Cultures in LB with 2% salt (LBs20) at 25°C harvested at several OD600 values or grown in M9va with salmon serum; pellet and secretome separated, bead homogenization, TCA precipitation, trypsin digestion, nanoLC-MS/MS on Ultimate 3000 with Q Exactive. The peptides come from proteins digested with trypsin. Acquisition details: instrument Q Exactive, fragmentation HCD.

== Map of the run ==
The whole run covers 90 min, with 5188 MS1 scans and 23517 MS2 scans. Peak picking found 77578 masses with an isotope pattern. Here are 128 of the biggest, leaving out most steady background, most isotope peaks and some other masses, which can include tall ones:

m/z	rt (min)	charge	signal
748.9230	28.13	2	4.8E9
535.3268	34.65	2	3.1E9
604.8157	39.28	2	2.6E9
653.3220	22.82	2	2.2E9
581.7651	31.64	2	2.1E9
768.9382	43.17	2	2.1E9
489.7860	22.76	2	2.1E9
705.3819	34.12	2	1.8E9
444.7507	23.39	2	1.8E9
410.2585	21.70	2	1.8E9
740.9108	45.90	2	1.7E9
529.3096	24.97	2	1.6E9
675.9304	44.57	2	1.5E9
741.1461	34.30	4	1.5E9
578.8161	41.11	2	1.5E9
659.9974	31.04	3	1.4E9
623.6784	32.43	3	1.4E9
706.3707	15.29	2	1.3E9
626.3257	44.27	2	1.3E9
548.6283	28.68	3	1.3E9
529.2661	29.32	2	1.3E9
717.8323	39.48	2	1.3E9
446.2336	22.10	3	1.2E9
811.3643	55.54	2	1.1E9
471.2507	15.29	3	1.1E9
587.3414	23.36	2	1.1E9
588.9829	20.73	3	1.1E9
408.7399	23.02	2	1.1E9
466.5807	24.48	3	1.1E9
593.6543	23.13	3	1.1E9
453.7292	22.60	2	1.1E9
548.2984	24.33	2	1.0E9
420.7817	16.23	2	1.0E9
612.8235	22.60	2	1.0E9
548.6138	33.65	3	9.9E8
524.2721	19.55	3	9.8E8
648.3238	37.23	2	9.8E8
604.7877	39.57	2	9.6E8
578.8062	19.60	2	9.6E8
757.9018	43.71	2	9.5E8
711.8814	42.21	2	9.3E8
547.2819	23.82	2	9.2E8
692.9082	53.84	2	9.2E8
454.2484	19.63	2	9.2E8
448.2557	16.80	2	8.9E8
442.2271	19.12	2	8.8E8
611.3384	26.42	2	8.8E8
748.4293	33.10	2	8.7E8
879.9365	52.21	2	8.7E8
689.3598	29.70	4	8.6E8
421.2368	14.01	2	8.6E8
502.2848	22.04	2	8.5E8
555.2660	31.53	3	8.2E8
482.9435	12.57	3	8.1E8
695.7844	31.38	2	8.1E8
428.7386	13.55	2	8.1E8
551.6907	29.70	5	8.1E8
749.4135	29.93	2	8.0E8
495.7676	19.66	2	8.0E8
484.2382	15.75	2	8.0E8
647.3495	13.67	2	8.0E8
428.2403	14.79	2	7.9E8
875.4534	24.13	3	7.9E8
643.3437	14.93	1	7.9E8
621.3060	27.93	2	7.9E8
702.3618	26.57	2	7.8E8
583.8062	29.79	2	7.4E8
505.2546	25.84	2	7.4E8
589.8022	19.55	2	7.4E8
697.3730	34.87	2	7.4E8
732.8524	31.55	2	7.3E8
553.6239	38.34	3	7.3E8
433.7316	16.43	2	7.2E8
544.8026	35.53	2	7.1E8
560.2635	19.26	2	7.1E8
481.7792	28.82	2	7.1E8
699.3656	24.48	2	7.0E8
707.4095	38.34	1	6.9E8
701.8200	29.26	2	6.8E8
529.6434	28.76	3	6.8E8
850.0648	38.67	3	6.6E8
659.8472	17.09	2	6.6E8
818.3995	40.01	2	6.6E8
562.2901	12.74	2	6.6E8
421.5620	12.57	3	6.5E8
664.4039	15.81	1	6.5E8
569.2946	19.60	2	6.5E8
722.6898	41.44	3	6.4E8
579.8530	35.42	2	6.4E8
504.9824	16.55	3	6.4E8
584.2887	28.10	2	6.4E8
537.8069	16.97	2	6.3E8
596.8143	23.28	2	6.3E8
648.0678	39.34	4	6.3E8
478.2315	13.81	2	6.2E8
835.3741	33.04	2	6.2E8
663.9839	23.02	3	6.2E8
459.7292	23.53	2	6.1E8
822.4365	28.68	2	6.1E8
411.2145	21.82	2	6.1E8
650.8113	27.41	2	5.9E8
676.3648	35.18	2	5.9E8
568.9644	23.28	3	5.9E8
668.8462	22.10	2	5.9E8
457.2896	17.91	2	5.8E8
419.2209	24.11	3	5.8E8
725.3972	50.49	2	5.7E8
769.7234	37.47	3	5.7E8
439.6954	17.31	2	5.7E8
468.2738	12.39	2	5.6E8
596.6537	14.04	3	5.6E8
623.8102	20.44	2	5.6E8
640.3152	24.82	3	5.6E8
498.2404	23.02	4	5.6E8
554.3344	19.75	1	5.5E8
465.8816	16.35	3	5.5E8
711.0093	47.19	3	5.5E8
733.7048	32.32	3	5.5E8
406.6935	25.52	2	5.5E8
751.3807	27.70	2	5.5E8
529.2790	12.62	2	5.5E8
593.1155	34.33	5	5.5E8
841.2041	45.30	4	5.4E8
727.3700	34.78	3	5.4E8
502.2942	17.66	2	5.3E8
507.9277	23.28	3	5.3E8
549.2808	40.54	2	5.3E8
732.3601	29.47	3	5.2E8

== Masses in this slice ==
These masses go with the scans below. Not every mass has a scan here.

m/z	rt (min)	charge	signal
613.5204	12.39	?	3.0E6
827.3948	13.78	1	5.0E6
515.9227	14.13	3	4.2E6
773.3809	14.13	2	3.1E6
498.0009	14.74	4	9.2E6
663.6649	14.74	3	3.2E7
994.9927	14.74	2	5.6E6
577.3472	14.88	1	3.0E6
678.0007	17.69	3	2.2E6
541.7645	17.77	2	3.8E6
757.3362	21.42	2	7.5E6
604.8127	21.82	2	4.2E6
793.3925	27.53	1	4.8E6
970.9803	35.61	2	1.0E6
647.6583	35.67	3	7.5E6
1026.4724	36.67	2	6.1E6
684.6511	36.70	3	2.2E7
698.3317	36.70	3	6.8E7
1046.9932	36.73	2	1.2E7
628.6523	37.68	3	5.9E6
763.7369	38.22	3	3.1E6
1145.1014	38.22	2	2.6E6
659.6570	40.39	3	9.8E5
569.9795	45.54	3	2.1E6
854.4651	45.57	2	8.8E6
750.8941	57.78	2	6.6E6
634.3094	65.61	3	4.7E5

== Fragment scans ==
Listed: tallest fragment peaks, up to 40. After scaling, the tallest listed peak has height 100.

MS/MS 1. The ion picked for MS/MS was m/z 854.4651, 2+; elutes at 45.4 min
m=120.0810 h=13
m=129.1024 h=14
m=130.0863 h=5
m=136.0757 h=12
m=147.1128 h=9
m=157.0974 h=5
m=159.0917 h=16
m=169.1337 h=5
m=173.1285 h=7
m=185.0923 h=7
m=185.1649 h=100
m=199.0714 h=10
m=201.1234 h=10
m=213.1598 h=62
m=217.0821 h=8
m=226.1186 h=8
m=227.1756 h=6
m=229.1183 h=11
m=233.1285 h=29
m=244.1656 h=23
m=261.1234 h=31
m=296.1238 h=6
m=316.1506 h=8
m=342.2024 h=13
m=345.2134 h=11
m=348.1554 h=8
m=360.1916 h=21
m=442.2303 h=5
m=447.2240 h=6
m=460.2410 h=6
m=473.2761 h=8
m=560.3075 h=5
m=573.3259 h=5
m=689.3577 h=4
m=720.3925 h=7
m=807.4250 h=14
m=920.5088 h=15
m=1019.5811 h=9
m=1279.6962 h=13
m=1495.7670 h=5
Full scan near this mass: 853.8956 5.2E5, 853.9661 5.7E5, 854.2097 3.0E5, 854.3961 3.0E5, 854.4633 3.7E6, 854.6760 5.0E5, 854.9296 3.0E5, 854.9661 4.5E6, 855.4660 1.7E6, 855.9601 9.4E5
Fragment assignments:
| m/z | ion |
|---|---|
| 120.0810 | F immonium |
| 129.1024 | y1-H2O |
| 130.0863 | y1-NH3 |
| 136.0757 | Y immonium |
| 147.1128 | y1 |
| 157.0974 | internal SP-CO |
| 173.1285 | internal LS-CO |
| 185.0923 | internal SP |
| 185.1649 | a2 |
| 199.0714 | internal ES-H2O |
| 201.1234 | internal LS |
| 213.1598 | b2 |
| 217.0821 | internal ES |
| 229.1183 | internal VE |
| 233.1285 | internal PY-CO |
| 244.1656 | y2 |
| 261.1234 | internal PY |
| 316.1506 | internal VES |
| 342.2024 | b3 |
| 345.2134 | y3 |
| 348.1554 | internal SPY |
| 360.1916 | internal PYV |
| 442.2303 | y4-H2O |
| 447.2240 | internal SPYV |
| 460.2410 | y4 |
| 473.2761 | internal PYVL |
| 560.3075 | internal PYVLS |
| 573.3259 | y5 |
| 689.3577 | b6 |
| 720.3925 | y6 |
| 807.4250 | y7 |
| 920.5088 | y8 |
| 1019.5811 | y9 |
| 1279.6962 | y11 |
| 1495.7670 | y13 |
Best candidate: IVESPYVLSFIDTPK
Confidence: near certain

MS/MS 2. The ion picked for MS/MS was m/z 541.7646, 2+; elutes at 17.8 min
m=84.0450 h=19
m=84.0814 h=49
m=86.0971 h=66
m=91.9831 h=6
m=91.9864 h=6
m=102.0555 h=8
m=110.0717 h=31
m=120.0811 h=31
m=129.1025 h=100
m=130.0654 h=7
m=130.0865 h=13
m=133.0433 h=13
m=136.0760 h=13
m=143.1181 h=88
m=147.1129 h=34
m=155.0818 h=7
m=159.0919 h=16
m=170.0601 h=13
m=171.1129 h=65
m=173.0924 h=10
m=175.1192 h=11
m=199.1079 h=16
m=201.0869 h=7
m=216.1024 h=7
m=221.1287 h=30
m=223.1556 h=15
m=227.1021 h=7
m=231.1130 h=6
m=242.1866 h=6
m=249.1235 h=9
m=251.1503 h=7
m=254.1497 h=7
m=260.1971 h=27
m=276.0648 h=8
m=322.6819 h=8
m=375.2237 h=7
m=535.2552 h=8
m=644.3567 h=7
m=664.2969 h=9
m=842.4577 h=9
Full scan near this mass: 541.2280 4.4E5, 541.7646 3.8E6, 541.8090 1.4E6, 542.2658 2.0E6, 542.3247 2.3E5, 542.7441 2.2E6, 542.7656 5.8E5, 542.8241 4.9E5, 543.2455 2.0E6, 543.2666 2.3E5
Fragment assignments:
| m/z | ion |
|---|---|
| 84.0450 | E-H2O immonium |
| 84.0814 | K-NH3 immonium |
| 86.0971 | L/I immonium |
| 102.0555 | E immonium |
| 120.0811 | F immonium |
| 129.1025 | y1-H2O |
| 130.0865 | y1-NH3 |
| 133.0433 | C(cam) immonium |
| 143.1181 | a2 |
| 147.1129 | y1 |
| 155.0818 | internal AT-H2O |
| 171.1129 | b2 |
| 173.0924 | internal AT |
| 221.1287 | internal TF-CO |
| 231.1130 | internal TF-H2O |
| 242.1866 | y2-H2O |
| 249.1235 | internal TF |
| 254.1497 | b3-H2O |
| 260.1971 | y2 |
| 276.0648 | internal C[Carbamidomethyl]D |
| 375.2237 | y3 |
| 535.2552 | y4 |
| 664.2969 | y5 |
Best candidate: VATFEC[Carbamidomethyl]DIK
Confidence: near certain

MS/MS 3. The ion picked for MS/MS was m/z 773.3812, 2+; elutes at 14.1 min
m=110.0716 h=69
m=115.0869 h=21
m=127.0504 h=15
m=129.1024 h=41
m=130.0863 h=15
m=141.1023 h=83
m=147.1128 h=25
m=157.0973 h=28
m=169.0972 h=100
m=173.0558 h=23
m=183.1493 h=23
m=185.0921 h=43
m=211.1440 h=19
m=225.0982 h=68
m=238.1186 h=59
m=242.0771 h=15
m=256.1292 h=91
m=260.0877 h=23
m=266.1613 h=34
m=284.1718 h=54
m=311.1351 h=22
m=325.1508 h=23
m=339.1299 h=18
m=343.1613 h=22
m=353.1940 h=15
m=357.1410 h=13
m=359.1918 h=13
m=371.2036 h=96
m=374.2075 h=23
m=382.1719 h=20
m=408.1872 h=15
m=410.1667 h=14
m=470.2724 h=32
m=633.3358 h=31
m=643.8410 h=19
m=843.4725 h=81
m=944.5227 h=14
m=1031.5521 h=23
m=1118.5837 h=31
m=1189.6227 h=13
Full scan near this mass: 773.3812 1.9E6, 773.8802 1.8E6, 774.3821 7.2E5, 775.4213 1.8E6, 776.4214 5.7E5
Fragment assignments:
| m/z | ion |
|---|---|
| 110.0716 | H immonium |
| 129.1024 | y1-H2O |
| 130.0863 | y1-NH3 |
| 141.1023 | internal PA-CO |
| 147.1128 | y1 |
| 157.0973 | internal SP-CO |
| 169.0972 | internal PA |
| 173.0558 | b2 |
| 183.1493 | internal PI-CO |
| 185.0921 | internal SP |
| 211.1440 | internal PI |
| 225.0982 | internal SH |
| 238.1186 | internal SPA-H2O |
| 242.0771 | b3-H2O |
| 256.1292 | internal SPA |
| 260.0877 | b3 |
| 266.1613 | y2-H2O |
| 284.1718 | y2 |
| 339.1299 | b4-H2O |
| 343.1613 | internal SPAS |
| 353.1940 | y3-H2O |
| 357.1410 | b4 |
| 371.2036 | y3 |
| 374.2075 | internal PIY |
| 410.1667 | b5-H2O |
| 470.2724 | y4 |
| 633.3358 | y5 |
| 643.8410 | y12^2 |
| 843.4725 | y7 |
| 944.5227 | y8 |
| 1031.5521 | y9 |
| 1118.5837 | y10 |
| 1189.6227 | y11 |
Best candidate: GDSPASSTPIYVSHK
Confidence: near certain

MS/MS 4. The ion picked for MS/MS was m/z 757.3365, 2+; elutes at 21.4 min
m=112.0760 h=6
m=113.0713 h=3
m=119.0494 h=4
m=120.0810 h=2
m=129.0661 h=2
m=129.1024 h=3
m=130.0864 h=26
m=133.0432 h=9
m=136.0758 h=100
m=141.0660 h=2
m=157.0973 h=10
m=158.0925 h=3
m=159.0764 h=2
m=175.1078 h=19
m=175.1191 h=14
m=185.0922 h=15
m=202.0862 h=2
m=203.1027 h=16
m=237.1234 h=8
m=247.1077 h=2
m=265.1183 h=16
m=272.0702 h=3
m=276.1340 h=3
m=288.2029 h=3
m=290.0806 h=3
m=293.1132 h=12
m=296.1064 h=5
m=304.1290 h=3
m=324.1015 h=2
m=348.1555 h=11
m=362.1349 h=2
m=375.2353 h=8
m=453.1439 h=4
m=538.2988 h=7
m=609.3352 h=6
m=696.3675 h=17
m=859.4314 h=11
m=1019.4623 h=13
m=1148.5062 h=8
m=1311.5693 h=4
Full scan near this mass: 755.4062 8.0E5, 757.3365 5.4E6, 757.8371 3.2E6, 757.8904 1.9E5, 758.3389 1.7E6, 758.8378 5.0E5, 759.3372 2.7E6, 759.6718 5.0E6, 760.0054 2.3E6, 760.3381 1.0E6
Fragment assignments:
| m/z | ion |
|---|---|
| 133.0432 | C(cam) immonium |
| 136.0758 | Y immonium |
| 141.0660 | internal SA-H2O |
| 158.0925 | y1-NH3 |
| 159.0764 | internal SA |
| 175.1078 | a2 |
| 175.1191 | y1 |
| 185.0922 | b2-H2O |
| 203.1027 | b2 |
| 237.1234 | internal TY-CO |
| 247.1077 | internal TY-H2O |
| 265.1183 | internal TY |
| 272.0702 | internal EC[Carbamidomethyl]-H2O |
| 288.2029 | y2 |
| 290.0806 | internal EC[Carbamidomethyl] |
| 293.1132 | internal YE |
| 296.1064 | internal C[Carbamidomethyl]Y-CO |
| 324.1015 | internal C[Carbamidomethyl]Y |
| 348.1555 | b3-H2O |
| 375.2353 | y3 |
| 453.1439 | internal YEC[Carbamidomethyl] |
| 538.2988 | y4 |
| 609.3352 | y5 |
| 696.3675 | y6 |
| 859.4314 | y7 |
| 1019.4623 | y8 |
| 1148.5062 | y9 |
| 1311.5693 | y10 |
Best candidate: TTYEC[Carbamidomethyl]YSAYSLR
Confidence: near certain

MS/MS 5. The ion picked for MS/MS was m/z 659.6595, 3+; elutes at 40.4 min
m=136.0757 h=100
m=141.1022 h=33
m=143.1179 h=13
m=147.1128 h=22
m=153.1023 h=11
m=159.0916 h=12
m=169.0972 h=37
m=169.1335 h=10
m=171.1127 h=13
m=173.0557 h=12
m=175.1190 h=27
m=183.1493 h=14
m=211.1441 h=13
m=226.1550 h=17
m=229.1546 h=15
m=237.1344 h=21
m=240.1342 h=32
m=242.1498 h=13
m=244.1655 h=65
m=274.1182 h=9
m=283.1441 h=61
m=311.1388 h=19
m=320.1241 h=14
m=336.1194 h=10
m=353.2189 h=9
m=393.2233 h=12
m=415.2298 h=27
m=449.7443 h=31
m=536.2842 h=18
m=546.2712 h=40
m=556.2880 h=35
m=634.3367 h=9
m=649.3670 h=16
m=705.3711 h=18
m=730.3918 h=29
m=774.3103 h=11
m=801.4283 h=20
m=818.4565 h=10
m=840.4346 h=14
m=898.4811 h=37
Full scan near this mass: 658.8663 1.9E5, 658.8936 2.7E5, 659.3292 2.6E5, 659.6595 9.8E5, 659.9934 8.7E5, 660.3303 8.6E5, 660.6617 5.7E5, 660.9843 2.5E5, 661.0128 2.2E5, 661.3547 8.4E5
Fragment assignments: nothing assigned
Best candidate: no reliable match

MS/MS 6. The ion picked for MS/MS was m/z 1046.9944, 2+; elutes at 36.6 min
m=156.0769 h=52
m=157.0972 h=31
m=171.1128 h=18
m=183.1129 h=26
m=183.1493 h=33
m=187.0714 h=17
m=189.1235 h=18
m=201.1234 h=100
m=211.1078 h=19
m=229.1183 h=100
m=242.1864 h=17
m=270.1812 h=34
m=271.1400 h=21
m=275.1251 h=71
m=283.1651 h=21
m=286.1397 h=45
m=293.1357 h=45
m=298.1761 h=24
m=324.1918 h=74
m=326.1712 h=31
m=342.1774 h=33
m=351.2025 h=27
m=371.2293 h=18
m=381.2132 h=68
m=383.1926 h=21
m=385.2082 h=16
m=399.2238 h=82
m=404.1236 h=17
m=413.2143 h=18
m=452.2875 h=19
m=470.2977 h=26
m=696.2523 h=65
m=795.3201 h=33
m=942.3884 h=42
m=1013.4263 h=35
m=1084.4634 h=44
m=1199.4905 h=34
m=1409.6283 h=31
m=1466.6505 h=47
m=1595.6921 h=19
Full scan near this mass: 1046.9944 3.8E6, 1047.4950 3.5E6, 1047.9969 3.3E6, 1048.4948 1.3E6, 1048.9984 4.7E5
Fragment assignments:
| m/z | ion |
|---|---|
| 156.0769 | y1 |
| 157.0972 | internal GV |
| 171.1128 | internal LG |
| 187.0714 | internal EG |
| 201.1234 | a2 |
| 211.1078 | b2-H2O |
| 229.1183 | b2 |
| 270.1812 | internal VLG |
| 275.1251 | y2-H2O |
| 286.1397 | internal GVE |
| 293.1357 | y2 |
| 324.1918 | b3-H2O |
| 326.1712 | internal PID |
| 371.2293 | a4 |
| 381.2132 | b4-H2O |
| 383.1926 | internal VEGP |
| 399.2238 | b4 |
| 404.1236 | internal C[Carbamidomethyl]QD |
| 696.2523 | y5 |
| 795.3201 | y6 |
| 942.3884 | y7 |
| 1013.4263 | y8 |
| 1084.4634 | y9 |
| 1199.4905 | y10 |
| 1409.6283 | y12 |
| 1466.6505 | y13 |
| 1595.6921 | y14 |
Best candidate: EVLGVEGPIDAAFVC[Carbamidomethyl]QDHH
Confidence: near certain

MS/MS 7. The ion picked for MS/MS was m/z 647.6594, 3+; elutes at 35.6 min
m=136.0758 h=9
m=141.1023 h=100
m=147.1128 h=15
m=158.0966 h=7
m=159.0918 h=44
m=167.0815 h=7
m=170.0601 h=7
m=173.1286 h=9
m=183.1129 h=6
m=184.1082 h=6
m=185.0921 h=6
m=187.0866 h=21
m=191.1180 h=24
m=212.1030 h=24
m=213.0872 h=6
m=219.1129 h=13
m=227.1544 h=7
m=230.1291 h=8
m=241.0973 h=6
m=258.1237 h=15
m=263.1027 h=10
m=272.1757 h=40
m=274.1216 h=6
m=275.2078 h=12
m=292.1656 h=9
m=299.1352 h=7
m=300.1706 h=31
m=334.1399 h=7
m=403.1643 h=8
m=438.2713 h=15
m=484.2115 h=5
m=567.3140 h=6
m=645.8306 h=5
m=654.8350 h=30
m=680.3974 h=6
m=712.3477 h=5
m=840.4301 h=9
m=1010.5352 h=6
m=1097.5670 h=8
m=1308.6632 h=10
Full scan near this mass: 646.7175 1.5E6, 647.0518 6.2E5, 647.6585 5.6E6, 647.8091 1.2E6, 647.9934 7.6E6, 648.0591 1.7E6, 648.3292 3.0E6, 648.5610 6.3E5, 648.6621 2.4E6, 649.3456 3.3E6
Fragment assignments:
| m/z | ion |
|---|---|
| 136.0758 | Y immonium |
| 147.1128 | y1 |
| 159.0918 | W immonium |
| 184.1082 | internal PN-CO |
| 185.0921 | internal DP-CO |
| 191.1180 | internal AF-CO |
| 212.1030 | internal PN |
| 213.0872 | internal DP |
| 219.1129 | internal AF |
| 230.1291 | internal WA-CO |
| 258.1237 | internal WA |
| 263.1027 | internal FD |
| 272.1757 | a2 |
| 274.1216 | internal LC[Carbamidomethyl] |
| 275.2078 | y2 |
| 292.1656 | internal YK |
| 299.1352 | internal PNS |
| 300.1706 | b2 |
| 334.1399 | internal AFD |
| 403.1643 | internal C[Carbamidomethyl]LE |
| 438.2713 | y3 |
| 567.3140 | y4 |
| 645.8306 | y11-H2O^2 |
| 654.8350 | y11^2 |
| 680.3974 | y5 |
| 712.3477 | y12^2 |
| 840.4301 | y6 |
| 1010.5352 | y8 |
| 1097.5670 | y9 |
| 1308.6632 | y11 |
Best candidate: IWAFDPNSGLC[Carbamidomethyl]LEYKK
Confidence: near certain

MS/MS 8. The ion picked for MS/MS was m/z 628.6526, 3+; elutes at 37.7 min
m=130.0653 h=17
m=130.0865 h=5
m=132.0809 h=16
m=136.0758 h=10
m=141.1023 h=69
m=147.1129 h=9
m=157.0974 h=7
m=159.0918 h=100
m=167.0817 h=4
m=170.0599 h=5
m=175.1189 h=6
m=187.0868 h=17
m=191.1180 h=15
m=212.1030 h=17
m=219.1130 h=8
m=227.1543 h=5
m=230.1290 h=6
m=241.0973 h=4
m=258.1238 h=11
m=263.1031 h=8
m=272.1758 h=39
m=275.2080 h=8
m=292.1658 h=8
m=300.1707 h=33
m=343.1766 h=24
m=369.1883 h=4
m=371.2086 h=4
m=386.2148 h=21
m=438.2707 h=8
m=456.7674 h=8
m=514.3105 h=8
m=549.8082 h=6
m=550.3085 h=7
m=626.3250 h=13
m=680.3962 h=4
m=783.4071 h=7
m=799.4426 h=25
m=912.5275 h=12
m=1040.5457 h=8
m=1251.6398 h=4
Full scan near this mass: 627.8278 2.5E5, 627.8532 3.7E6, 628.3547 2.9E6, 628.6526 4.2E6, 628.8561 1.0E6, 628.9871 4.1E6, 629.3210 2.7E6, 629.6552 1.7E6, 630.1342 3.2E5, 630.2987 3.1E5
Relative to scan 7, this peptide measures about 57.02 Da lighter. Shared peaks include scan 7's b2, y1, y2, y3 and y5. Shifted by that mass, divided by the ion's charge: scan 7's y6 to 783.4071, y9 to 1040.5457, y11 to 1251.6398, y11^2 to 626.3250.
Fragment assignments:
| m/z | ion |
|---|---|
| 130.0865 | y1-NH3 |
| 136.0758 | Y immonium |
| 147.1129 | y1 |
| 159.0918 | W immonium |
| 191.1180 | internal AF-CO |
| 212.1030 | internal PN |
| 219.1130 | internal AF |
| 230.1290 | internal WA-CO |
| 258.1238 | internal WA |
| 263.1031 | internal FD |
| 272.1758 | a2 |
| 275.2080 | y2 |
| 292.1658 | internal YK |
| 300.1707 | b2 |
| 371.2086 | b3 |
| 438.2707 | y3 |
| 626.3250 | y11^2 |
| 680.3962 | y5 |
| 783.4071 | y6 |
| 1040.5457 | y9 |
| 1251.6398 | y11 |
Best candidate: IWAFDPNSGLCLEYKK
Confidence: near certain

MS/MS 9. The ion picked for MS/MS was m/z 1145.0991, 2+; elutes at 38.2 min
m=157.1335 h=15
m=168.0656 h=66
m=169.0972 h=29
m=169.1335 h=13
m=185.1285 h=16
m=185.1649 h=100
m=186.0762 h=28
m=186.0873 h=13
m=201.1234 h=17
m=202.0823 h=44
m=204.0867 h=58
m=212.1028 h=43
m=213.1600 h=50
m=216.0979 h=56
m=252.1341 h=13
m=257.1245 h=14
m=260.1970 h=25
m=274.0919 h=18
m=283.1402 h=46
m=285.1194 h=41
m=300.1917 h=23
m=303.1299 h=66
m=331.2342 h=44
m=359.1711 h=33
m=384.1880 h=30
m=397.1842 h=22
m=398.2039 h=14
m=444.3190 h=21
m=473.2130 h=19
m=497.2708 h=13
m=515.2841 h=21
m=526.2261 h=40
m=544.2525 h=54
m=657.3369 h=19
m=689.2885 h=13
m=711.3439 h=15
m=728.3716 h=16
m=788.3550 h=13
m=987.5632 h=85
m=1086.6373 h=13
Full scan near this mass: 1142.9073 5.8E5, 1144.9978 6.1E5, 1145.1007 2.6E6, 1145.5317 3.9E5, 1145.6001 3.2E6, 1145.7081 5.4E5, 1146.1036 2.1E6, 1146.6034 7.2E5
Fragment assignments:
| m/z | ion |
|---|---|
| 185.1649 | a2 |
| 213.1600 | b2 |
| 260.1970 | y2 |
| 283.1402 | internal PAN |
| 285.1194 | internal SNT-H2O |
| 300.1917 | b3 |
| 303.1299 | internal SNT |
| 331.2342 | y3 |
| 359.1711 | internal PNF |
| 384.1880 | internal NTPA |
| 397.1842 | internal PANN |
| 444.3190 | y4 |
| 473.2130 | internal PNFN |
| 497.2708 | b5-H2O |
| 515.2841 | b5 |
| 526.2261 | internal PANNE |
| 544.2525 | internal PNFNA |
| 657.3369 | internal PNFNAI |
| 689.2885 | internal PANNEY |
| 987.5632 | y9 |
| 1086.6373 | y10 |
Best candidate: VISNTPANNEYVPNFNAIALK
Confidence: very likely

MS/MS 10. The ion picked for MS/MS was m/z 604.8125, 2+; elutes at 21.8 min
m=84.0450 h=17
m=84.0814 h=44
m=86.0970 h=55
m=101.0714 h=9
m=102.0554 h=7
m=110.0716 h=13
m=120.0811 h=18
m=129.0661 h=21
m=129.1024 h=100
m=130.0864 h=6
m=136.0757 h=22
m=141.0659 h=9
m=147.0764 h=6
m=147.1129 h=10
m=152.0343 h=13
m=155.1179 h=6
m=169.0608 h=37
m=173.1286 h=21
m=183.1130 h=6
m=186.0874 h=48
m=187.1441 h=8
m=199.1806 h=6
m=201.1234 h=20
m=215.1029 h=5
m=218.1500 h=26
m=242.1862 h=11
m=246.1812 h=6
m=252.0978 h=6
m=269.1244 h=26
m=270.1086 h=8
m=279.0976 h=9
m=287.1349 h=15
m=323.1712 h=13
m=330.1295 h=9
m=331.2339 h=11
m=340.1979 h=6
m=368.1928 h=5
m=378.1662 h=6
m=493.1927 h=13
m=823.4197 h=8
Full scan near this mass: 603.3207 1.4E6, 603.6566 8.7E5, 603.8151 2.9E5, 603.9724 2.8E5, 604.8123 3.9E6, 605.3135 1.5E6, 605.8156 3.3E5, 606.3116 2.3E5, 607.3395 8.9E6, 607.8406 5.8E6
Fragment assignments:
| m/z | ion |
|---|---|
| 84.0450 | Q-NH3 immonium |
| 84.0814 | K-NH3 immonium |
| 86.0970 | L/I immonium |
| 101.0714 | Q immonium |
| 136.0757 | Y immonium |
| 169.0608 | b2-NH3 |
| 186.0874 | b2 |
| 201.1234 | y2-NH3 |
| 215.1029 | internal DV |
| 218.1500 | y2 |
| 242.1862 | internal LK |
| 269.1244 | b3-H2O |
| 270.1086 | b3-NH3 |
| 279.0976 | internal YD |
| 287.1349 | b3 |
| 330.1295 | internal DVD |
| 331.2339 | y3 |
| 368.1928 | b4-H2O |
| 378.1662 | internal VYD |
| 493.1927 | internal YDVD |
| 823.4197 | y7 |
Best candidate: GQTVYDVDLKA
Confidence: near certain

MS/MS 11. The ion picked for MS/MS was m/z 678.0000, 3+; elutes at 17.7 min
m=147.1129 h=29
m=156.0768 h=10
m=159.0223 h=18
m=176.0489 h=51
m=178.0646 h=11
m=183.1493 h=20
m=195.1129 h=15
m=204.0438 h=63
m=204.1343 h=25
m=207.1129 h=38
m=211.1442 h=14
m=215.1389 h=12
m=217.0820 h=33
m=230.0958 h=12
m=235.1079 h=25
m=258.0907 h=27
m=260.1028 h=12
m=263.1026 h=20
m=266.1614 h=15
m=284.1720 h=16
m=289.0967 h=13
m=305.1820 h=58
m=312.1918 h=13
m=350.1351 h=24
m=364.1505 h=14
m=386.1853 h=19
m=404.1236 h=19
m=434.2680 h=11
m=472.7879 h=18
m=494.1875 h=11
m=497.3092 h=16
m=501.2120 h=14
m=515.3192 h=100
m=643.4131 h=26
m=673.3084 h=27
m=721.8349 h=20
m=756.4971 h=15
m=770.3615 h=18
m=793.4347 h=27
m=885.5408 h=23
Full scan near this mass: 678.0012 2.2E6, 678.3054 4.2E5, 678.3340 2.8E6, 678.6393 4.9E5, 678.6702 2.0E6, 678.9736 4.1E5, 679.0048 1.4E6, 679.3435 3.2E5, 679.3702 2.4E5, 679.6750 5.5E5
Fragment assignments:
| m/z | ion |
|---|---|
| 147.1129 | y1 |
| 176.0489 | a1 |
| 183.1493 | internal PI-CO |
| 204.0438 | b1 |
| 204.1343 | y2 |
| 211.1442 | internal PI |
| 215.1389 | internal IT |
| 217.0820 | internal DT |
| 230.0958 | internal PC[Carbamidomethyl]-CO |
| 258.0907 | internal PC[Carbamidomethyl] |
| 305.1820 | y3 |
| 312.1918 | internal PIT |
| 386.1853 | internal PC[Carbamidomethyl]K |
| 434.2680 | y8-H2O^2 |
| 497.3092 | y5-H2O |
| 501.2120 | internal DPC[Carbamidomethyl]K |
| 515.3192 | y5 |
| 643.4131 | y6 |
| 756.4971 | y7 |
| 793.4347 | y14^2 |
| 885.5408 | y8 |
Best candidate: [Carbamyl]-C[Carbamidomethyl]QDPC[Carbamidomethyl]KDTVEIKPITGK
Confidence: toss-up

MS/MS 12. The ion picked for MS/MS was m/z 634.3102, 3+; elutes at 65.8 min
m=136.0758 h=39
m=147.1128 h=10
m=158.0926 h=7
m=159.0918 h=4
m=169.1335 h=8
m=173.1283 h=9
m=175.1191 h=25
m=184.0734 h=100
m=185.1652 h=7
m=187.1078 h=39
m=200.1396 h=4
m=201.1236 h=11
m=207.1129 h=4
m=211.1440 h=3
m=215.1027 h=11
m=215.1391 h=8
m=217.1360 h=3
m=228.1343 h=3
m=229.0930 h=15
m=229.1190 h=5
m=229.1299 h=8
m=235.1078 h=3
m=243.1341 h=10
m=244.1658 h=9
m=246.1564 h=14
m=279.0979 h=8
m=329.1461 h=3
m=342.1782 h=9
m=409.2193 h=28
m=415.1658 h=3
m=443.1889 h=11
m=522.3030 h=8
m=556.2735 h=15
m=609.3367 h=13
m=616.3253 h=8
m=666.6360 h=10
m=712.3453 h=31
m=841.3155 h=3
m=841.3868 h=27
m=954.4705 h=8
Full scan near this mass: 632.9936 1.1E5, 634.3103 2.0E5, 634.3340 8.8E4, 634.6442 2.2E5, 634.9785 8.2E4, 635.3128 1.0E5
Fragment assignments:
| m/z | ion |
|---|---|
| 136.0758 | Y immonium |
| 158.0926 | y1-NH3 |
| 173.1283 | internal SL-CO |
| 175.1191 | y1 |
| 187.1078 | a2 |
| 200.1396 | internal NI-CO |
| 201.1236 | internal SL |
| 207.1129 | internal YA-CO |
| 215.1027 | b2 |
| 215.1391 | internal LE-CO |
| 228.1343 | internal NI |
| 229.0930 | internal NN |
| 229.1190 | internal DI |
| 229.1299 | y2-NH3 |
| 235.1078 | internal YA |
| 243.1341 | internal LE |
| 246.1564 | y2 |
| 279.0979 | internal YD |
| 329.1461 | b3 |
| 342.1782 | internal NNI |
| 409.2193 | y3 |
| 443.1889 | b4 |
| 522.3030 | y4 |
| 556.2735 | b5 |
| 609.3367 | y5 |
| 712.3453 | y6 |
| 841.3868 | y7 |
| 954.4705 | y8 |
Best candidate: DVNNIYDILECSLYAR
Confidence: near certain

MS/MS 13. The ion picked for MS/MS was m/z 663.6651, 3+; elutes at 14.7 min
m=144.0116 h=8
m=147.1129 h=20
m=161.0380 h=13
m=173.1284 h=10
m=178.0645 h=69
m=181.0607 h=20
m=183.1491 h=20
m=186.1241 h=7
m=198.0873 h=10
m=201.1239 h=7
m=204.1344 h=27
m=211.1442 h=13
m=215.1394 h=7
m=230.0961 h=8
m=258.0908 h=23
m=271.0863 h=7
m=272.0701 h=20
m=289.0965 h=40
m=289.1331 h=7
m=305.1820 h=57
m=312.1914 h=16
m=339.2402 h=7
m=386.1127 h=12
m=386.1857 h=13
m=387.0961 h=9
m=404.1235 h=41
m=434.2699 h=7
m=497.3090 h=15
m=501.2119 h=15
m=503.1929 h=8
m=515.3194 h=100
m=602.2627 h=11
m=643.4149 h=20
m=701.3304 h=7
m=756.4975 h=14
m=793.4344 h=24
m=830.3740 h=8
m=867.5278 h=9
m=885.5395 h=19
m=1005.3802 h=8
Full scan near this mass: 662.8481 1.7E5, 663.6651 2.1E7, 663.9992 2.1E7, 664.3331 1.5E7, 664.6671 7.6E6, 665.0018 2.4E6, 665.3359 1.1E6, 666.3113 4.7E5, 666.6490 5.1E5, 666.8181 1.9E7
Fragment assignments:
| m/z | ion |
|---|---|
| 147.1129 | y1 |
| 183.1491 | internal PI-CO |
| 186.1241 | y2-H2O |
| 201.1239 | y4-NH3^2 |
| 204.1344 | y2 |
| 211.1442 | internal PI |
| 215.1394 | internal IT |
| 230.0961 | internal PC[Carbamidomethyl]-CO |
| 258.0908 | internal PC[Carbamidomethyl] |
| 271.0863 | b2-H2O |
| 272.0701 | b2-NH3 |
| 289.0965 | b2 |
| 289.1331 | internal C[Carbamidomethyl]K |
| 305.1820 | y3 |
| 312.1914 | internal PIT |
| 339.2402 | internal IKP |
| 386.1127 | b3-H2O |
| 386.1857 | internal PC[Carbamidomethyl]K |
| 387.0961 | b3-NH3 |
| 404.1235 | b3 |
| 434.2699 | y8-H2O^2 |
| 497.3090 | y5-H2O |
| 501.2119 | internal DPC[Carbamidomethyl]K |
| 503.1929 | b8^2 |
| 515.3194 | y5 |
| 602.2627 | internal PC[Carbamidomethyl]KDT |
| 643.4149 | y6 |
| 701.3304 | internal PC[Carbamidomethyl]KDTV |
| 756.4975 | y7 |
| 793.4344 | y14^2 |
| 867.5278 | y8-H2O |
| 885.5395 | y8 |
| 1005.3802 | b8 |
Best candidate: C[Carbamidomethyl]QDPC[Carbamidomethyl]KDTVEIKPITGK
Confidence: near certain

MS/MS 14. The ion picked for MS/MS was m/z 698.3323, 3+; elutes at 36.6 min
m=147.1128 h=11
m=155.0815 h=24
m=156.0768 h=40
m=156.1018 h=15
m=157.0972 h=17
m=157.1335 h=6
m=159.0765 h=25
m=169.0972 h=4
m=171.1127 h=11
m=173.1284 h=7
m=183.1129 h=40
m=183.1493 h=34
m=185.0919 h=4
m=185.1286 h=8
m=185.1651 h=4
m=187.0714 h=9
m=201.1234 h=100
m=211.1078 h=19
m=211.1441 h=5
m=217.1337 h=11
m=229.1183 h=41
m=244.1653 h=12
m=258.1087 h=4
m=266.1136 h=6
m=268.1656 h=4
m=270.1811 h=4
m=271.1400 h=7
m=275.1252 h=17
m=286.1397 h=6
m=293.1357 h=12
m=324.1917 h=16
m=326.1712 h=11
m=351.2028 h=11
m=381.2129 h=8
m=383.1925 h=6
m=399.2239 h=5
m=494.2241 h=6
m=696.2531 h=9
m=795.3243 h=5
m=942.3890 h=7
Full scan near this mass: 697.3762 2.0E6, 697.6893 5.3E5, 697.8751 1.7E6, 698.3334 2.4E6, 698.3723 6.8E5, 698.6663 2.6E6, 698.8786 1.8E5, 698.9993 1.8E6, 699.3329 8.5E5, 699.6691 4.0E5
The same neutral mass as scan 6, in a different charge state and at about the same time. Recurring here: scan 6's b2, b4, y1, y2, y5, y6 and y7.
Fragment assignments:
| m/z | ion |
|---|---|
| 155.0815 | internal GP |
| 156.0768 | y1 |
| 157.0972 | internal GV |
| 159.0765 | internal EG-CO |
| 171.1127 | internal LG |
| 183.1493 | internal PI-CO |
| 187.0714 | internal EG |
| 201.1234 | a2 |
| 211.1078 | b2-H2O |
| 211.1441 | internal PI |
| 229.1183 | b2 |
| 258.1087 | internal DAA |
| 268.1656 | internal GPI |
| 270.1811 | internal VLG |
| 275.1252 | y2-H2O |
| 286.1397 | internal GVE |
| 293.1357 | y2 |
| 324.1917 | b3-H2O |
| 326.1712 | internal PID |
| 381.2129 | b4-H2O |
| 383.1925 | internal VEGP |
| 399.2239 | b4 |
| 696.2531 | y5 |
| 795.3243 | y6 |
| 942.3890 | y7 |
Best candidate: EVLGVEGPIDAAFVC[Carbamidomethyl]QDHH
Confidence: very likely

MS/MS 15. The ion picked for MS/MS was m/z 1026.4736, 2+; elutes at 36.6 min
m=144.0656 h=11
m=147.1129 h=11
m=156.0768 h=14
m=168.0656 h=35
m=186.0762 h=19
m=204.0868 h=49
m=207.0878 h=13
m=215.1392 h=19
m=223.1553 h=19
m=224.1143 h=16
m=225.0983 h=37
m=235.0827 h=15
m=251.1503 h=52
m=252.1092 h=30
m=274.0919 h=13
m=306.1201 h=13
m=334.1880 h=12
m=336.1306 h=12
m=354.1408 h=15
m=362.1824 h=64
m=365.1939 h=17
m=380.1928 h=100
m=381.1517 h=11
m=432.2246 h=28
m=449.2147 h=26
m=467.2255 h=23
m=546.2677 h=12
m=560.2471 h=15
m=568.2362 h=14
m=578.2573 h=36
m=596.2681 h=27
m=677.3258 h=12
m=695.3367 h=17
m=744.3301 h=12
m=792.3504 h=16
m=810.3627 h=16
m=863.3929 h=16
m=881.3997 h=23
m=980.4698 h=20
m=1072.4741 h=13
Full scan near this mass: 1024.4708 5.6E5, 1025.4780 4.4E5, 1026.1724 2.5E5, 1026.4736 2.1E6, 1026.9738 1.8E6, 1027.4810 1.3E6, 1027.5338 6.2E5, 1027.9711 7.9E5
Fragment assignments:
| m/z | ion |
|---|---|
| 207.0878 | internal HS-H2O |
| 215.1392 | a2 |
| 223.1553 | internal LH-CO |
| 224.1143 | internal NH-CO |
| 225.0983 | internal HS |
| 251.1503 | internal LH |
| 252.1092 | internal NH |
| 336.1306 | internal HSE-H2O |
| 354.1408 | internal HSE |
| 362.1824 | b3-H2O |
| 365.1939 | internal NHL |
| 380.1928 | b3 |
| 381.1517 | internal ENH |
| 432.2246 | y3 |
| 449.2147 | b4-H2O |
| 467.2255 | b4 |
| 546.2677 | y4 |
| 578.2573 | b5-H2O |
| 596.2681 | b5 |
| 677.3258 | b6-H2O |
| 695.3367 | b6 |
| 792.3504 | b7-H2O |
| 810.3627 | b7 |
| 863.3929 | b8-H2O |
| 881.3997 | b8 |
| 980.4698 | b9 |
| 1072.4741 | y8 |
Best candidate: ELHSEVDAVFSYENHLY
Confidence: near certain

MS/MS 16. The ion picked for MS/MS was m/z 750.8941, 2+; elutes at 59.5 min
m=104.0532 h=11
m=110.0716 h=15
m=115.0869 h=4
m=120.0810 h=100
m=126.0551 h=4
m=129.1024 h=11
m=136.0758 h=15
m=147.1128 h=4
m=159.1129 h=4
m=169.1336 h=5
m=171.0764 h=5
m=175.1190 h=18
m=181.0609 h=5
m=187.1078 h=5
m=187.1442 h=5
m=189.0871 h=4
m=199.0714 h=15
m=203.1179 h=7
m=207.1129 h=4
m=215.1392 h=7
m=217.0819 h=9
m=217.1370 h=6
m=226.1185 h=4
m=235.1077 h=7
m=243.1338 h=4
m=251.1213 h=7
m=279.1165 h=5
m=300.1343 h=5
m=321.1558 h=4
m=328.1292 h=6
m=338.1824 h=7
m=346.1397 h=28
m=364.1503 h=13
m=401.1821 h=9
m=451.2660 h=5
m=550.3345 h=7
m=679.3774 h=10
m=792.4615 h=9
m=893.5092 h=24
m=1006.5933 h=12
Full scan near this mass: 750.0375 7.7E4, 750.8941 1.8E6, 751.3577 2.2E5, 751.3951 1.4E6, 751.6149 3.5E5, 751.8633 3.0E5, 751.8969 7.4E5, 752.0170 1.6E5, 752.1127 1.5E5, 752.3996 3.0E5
Fragment assignments:
| m/z | ion |
|---|---|
| 104.0532 | M immonium |
| 120.0810 | F immonium |
| 136.0758 | Y immonium |
| 175.1190 | y1 |
| 187.1442 | internal LT-CO |
| 189.0871 | a2 |
| 199.0714 | b2-H2O |
| 207.1129 | internal SF-CO |
| 215.1392 | internal LT |
| 217.0819 | b2 |
| 235.1077 | internal SF |
| 243.1338 | internal IE |
| 251.1213 | internal FM-CO |
| 279.1165 | internal FM |
| 321.1558 | y2-NH3 |
| 338.1824 | y2 |
| 346.1397 | b3-H2O |
| 364.1503 | b3 |
| 451.2660 | y3 |
| 550.3345 | y4 |
| 679.3774 | y5 |
| 792.4615 | y6 |
| 893.5092 | y7 |
| 1006.5933 | y8 |
Best candidate: ESFMLTIEVLYR
Confidence: near certain

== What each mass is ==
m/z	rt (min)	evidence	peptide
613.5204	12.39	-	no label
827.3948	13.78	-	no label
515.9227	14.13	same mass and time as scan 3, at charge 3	GDSPASSTPIYVSHK
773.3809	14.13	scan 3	GDSPASSTPIYVSHK
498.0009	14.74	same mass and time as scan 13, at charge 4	C[Carbamidomethyl]QDPC[Carbamidomethyl]KDTVEIKPITGK
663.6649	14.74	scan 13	C[Carbamidomethyl]QDPC[Carbamidomethyl]KDTVEIKPITGK
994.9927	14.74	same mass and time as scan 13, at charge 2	C[Carbamidomethyl]QDPC[Carbamidomethyl]KDTVEIKPITGK
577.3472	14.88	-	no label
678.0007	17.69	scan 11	[Carbamyl]-C[Carbamidomethyl]QDPC[Carbamidomethyl]KDTVEIKPITGK (only a guess)
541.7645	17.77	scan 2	VATFEC[Carbamidomethyl]DIK
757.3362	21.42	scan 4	TTYEC[Carbamidomethyl]YSAYSLR
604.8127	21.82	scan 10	GQTVYDVDLKA
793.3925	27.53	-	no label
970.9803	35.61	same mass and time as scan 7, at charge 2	IWAFDPNSGLC[Carbamidomethyl]LEYKK
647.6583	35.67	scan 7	IWAFDPNSGLC[Carbamidomethyl]LEYKK
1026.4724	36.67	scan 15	ELHSEVDAVFSYENHLY
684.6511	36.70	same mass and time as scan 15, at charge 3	ELHSEVDAVFSYENHLY
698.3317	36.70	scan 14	EVLGVEGPIDAAFVC[Carbamidomethyl]QDHH
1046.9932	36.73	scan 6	EVLGVEGPIDAAFVC[Carbamidomethyl]QDHH
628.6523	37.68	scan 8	IWAFDPNSGLCLEYKK
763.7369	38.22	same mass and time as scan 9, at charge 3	VISNTPANNEYVPNFNAIALK
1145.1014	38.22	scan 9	VISNTPANNEYVPNFNAIALK
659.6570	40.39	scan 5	no label
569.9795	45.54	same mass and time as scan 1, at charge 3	IVESPYVLSFIDTPK
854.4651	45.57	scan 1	IVESPYVLSFIDTPK
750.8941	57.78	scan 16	ESFMLTIEVLYR
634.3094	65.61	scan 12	DVNNIYDILECSLYAR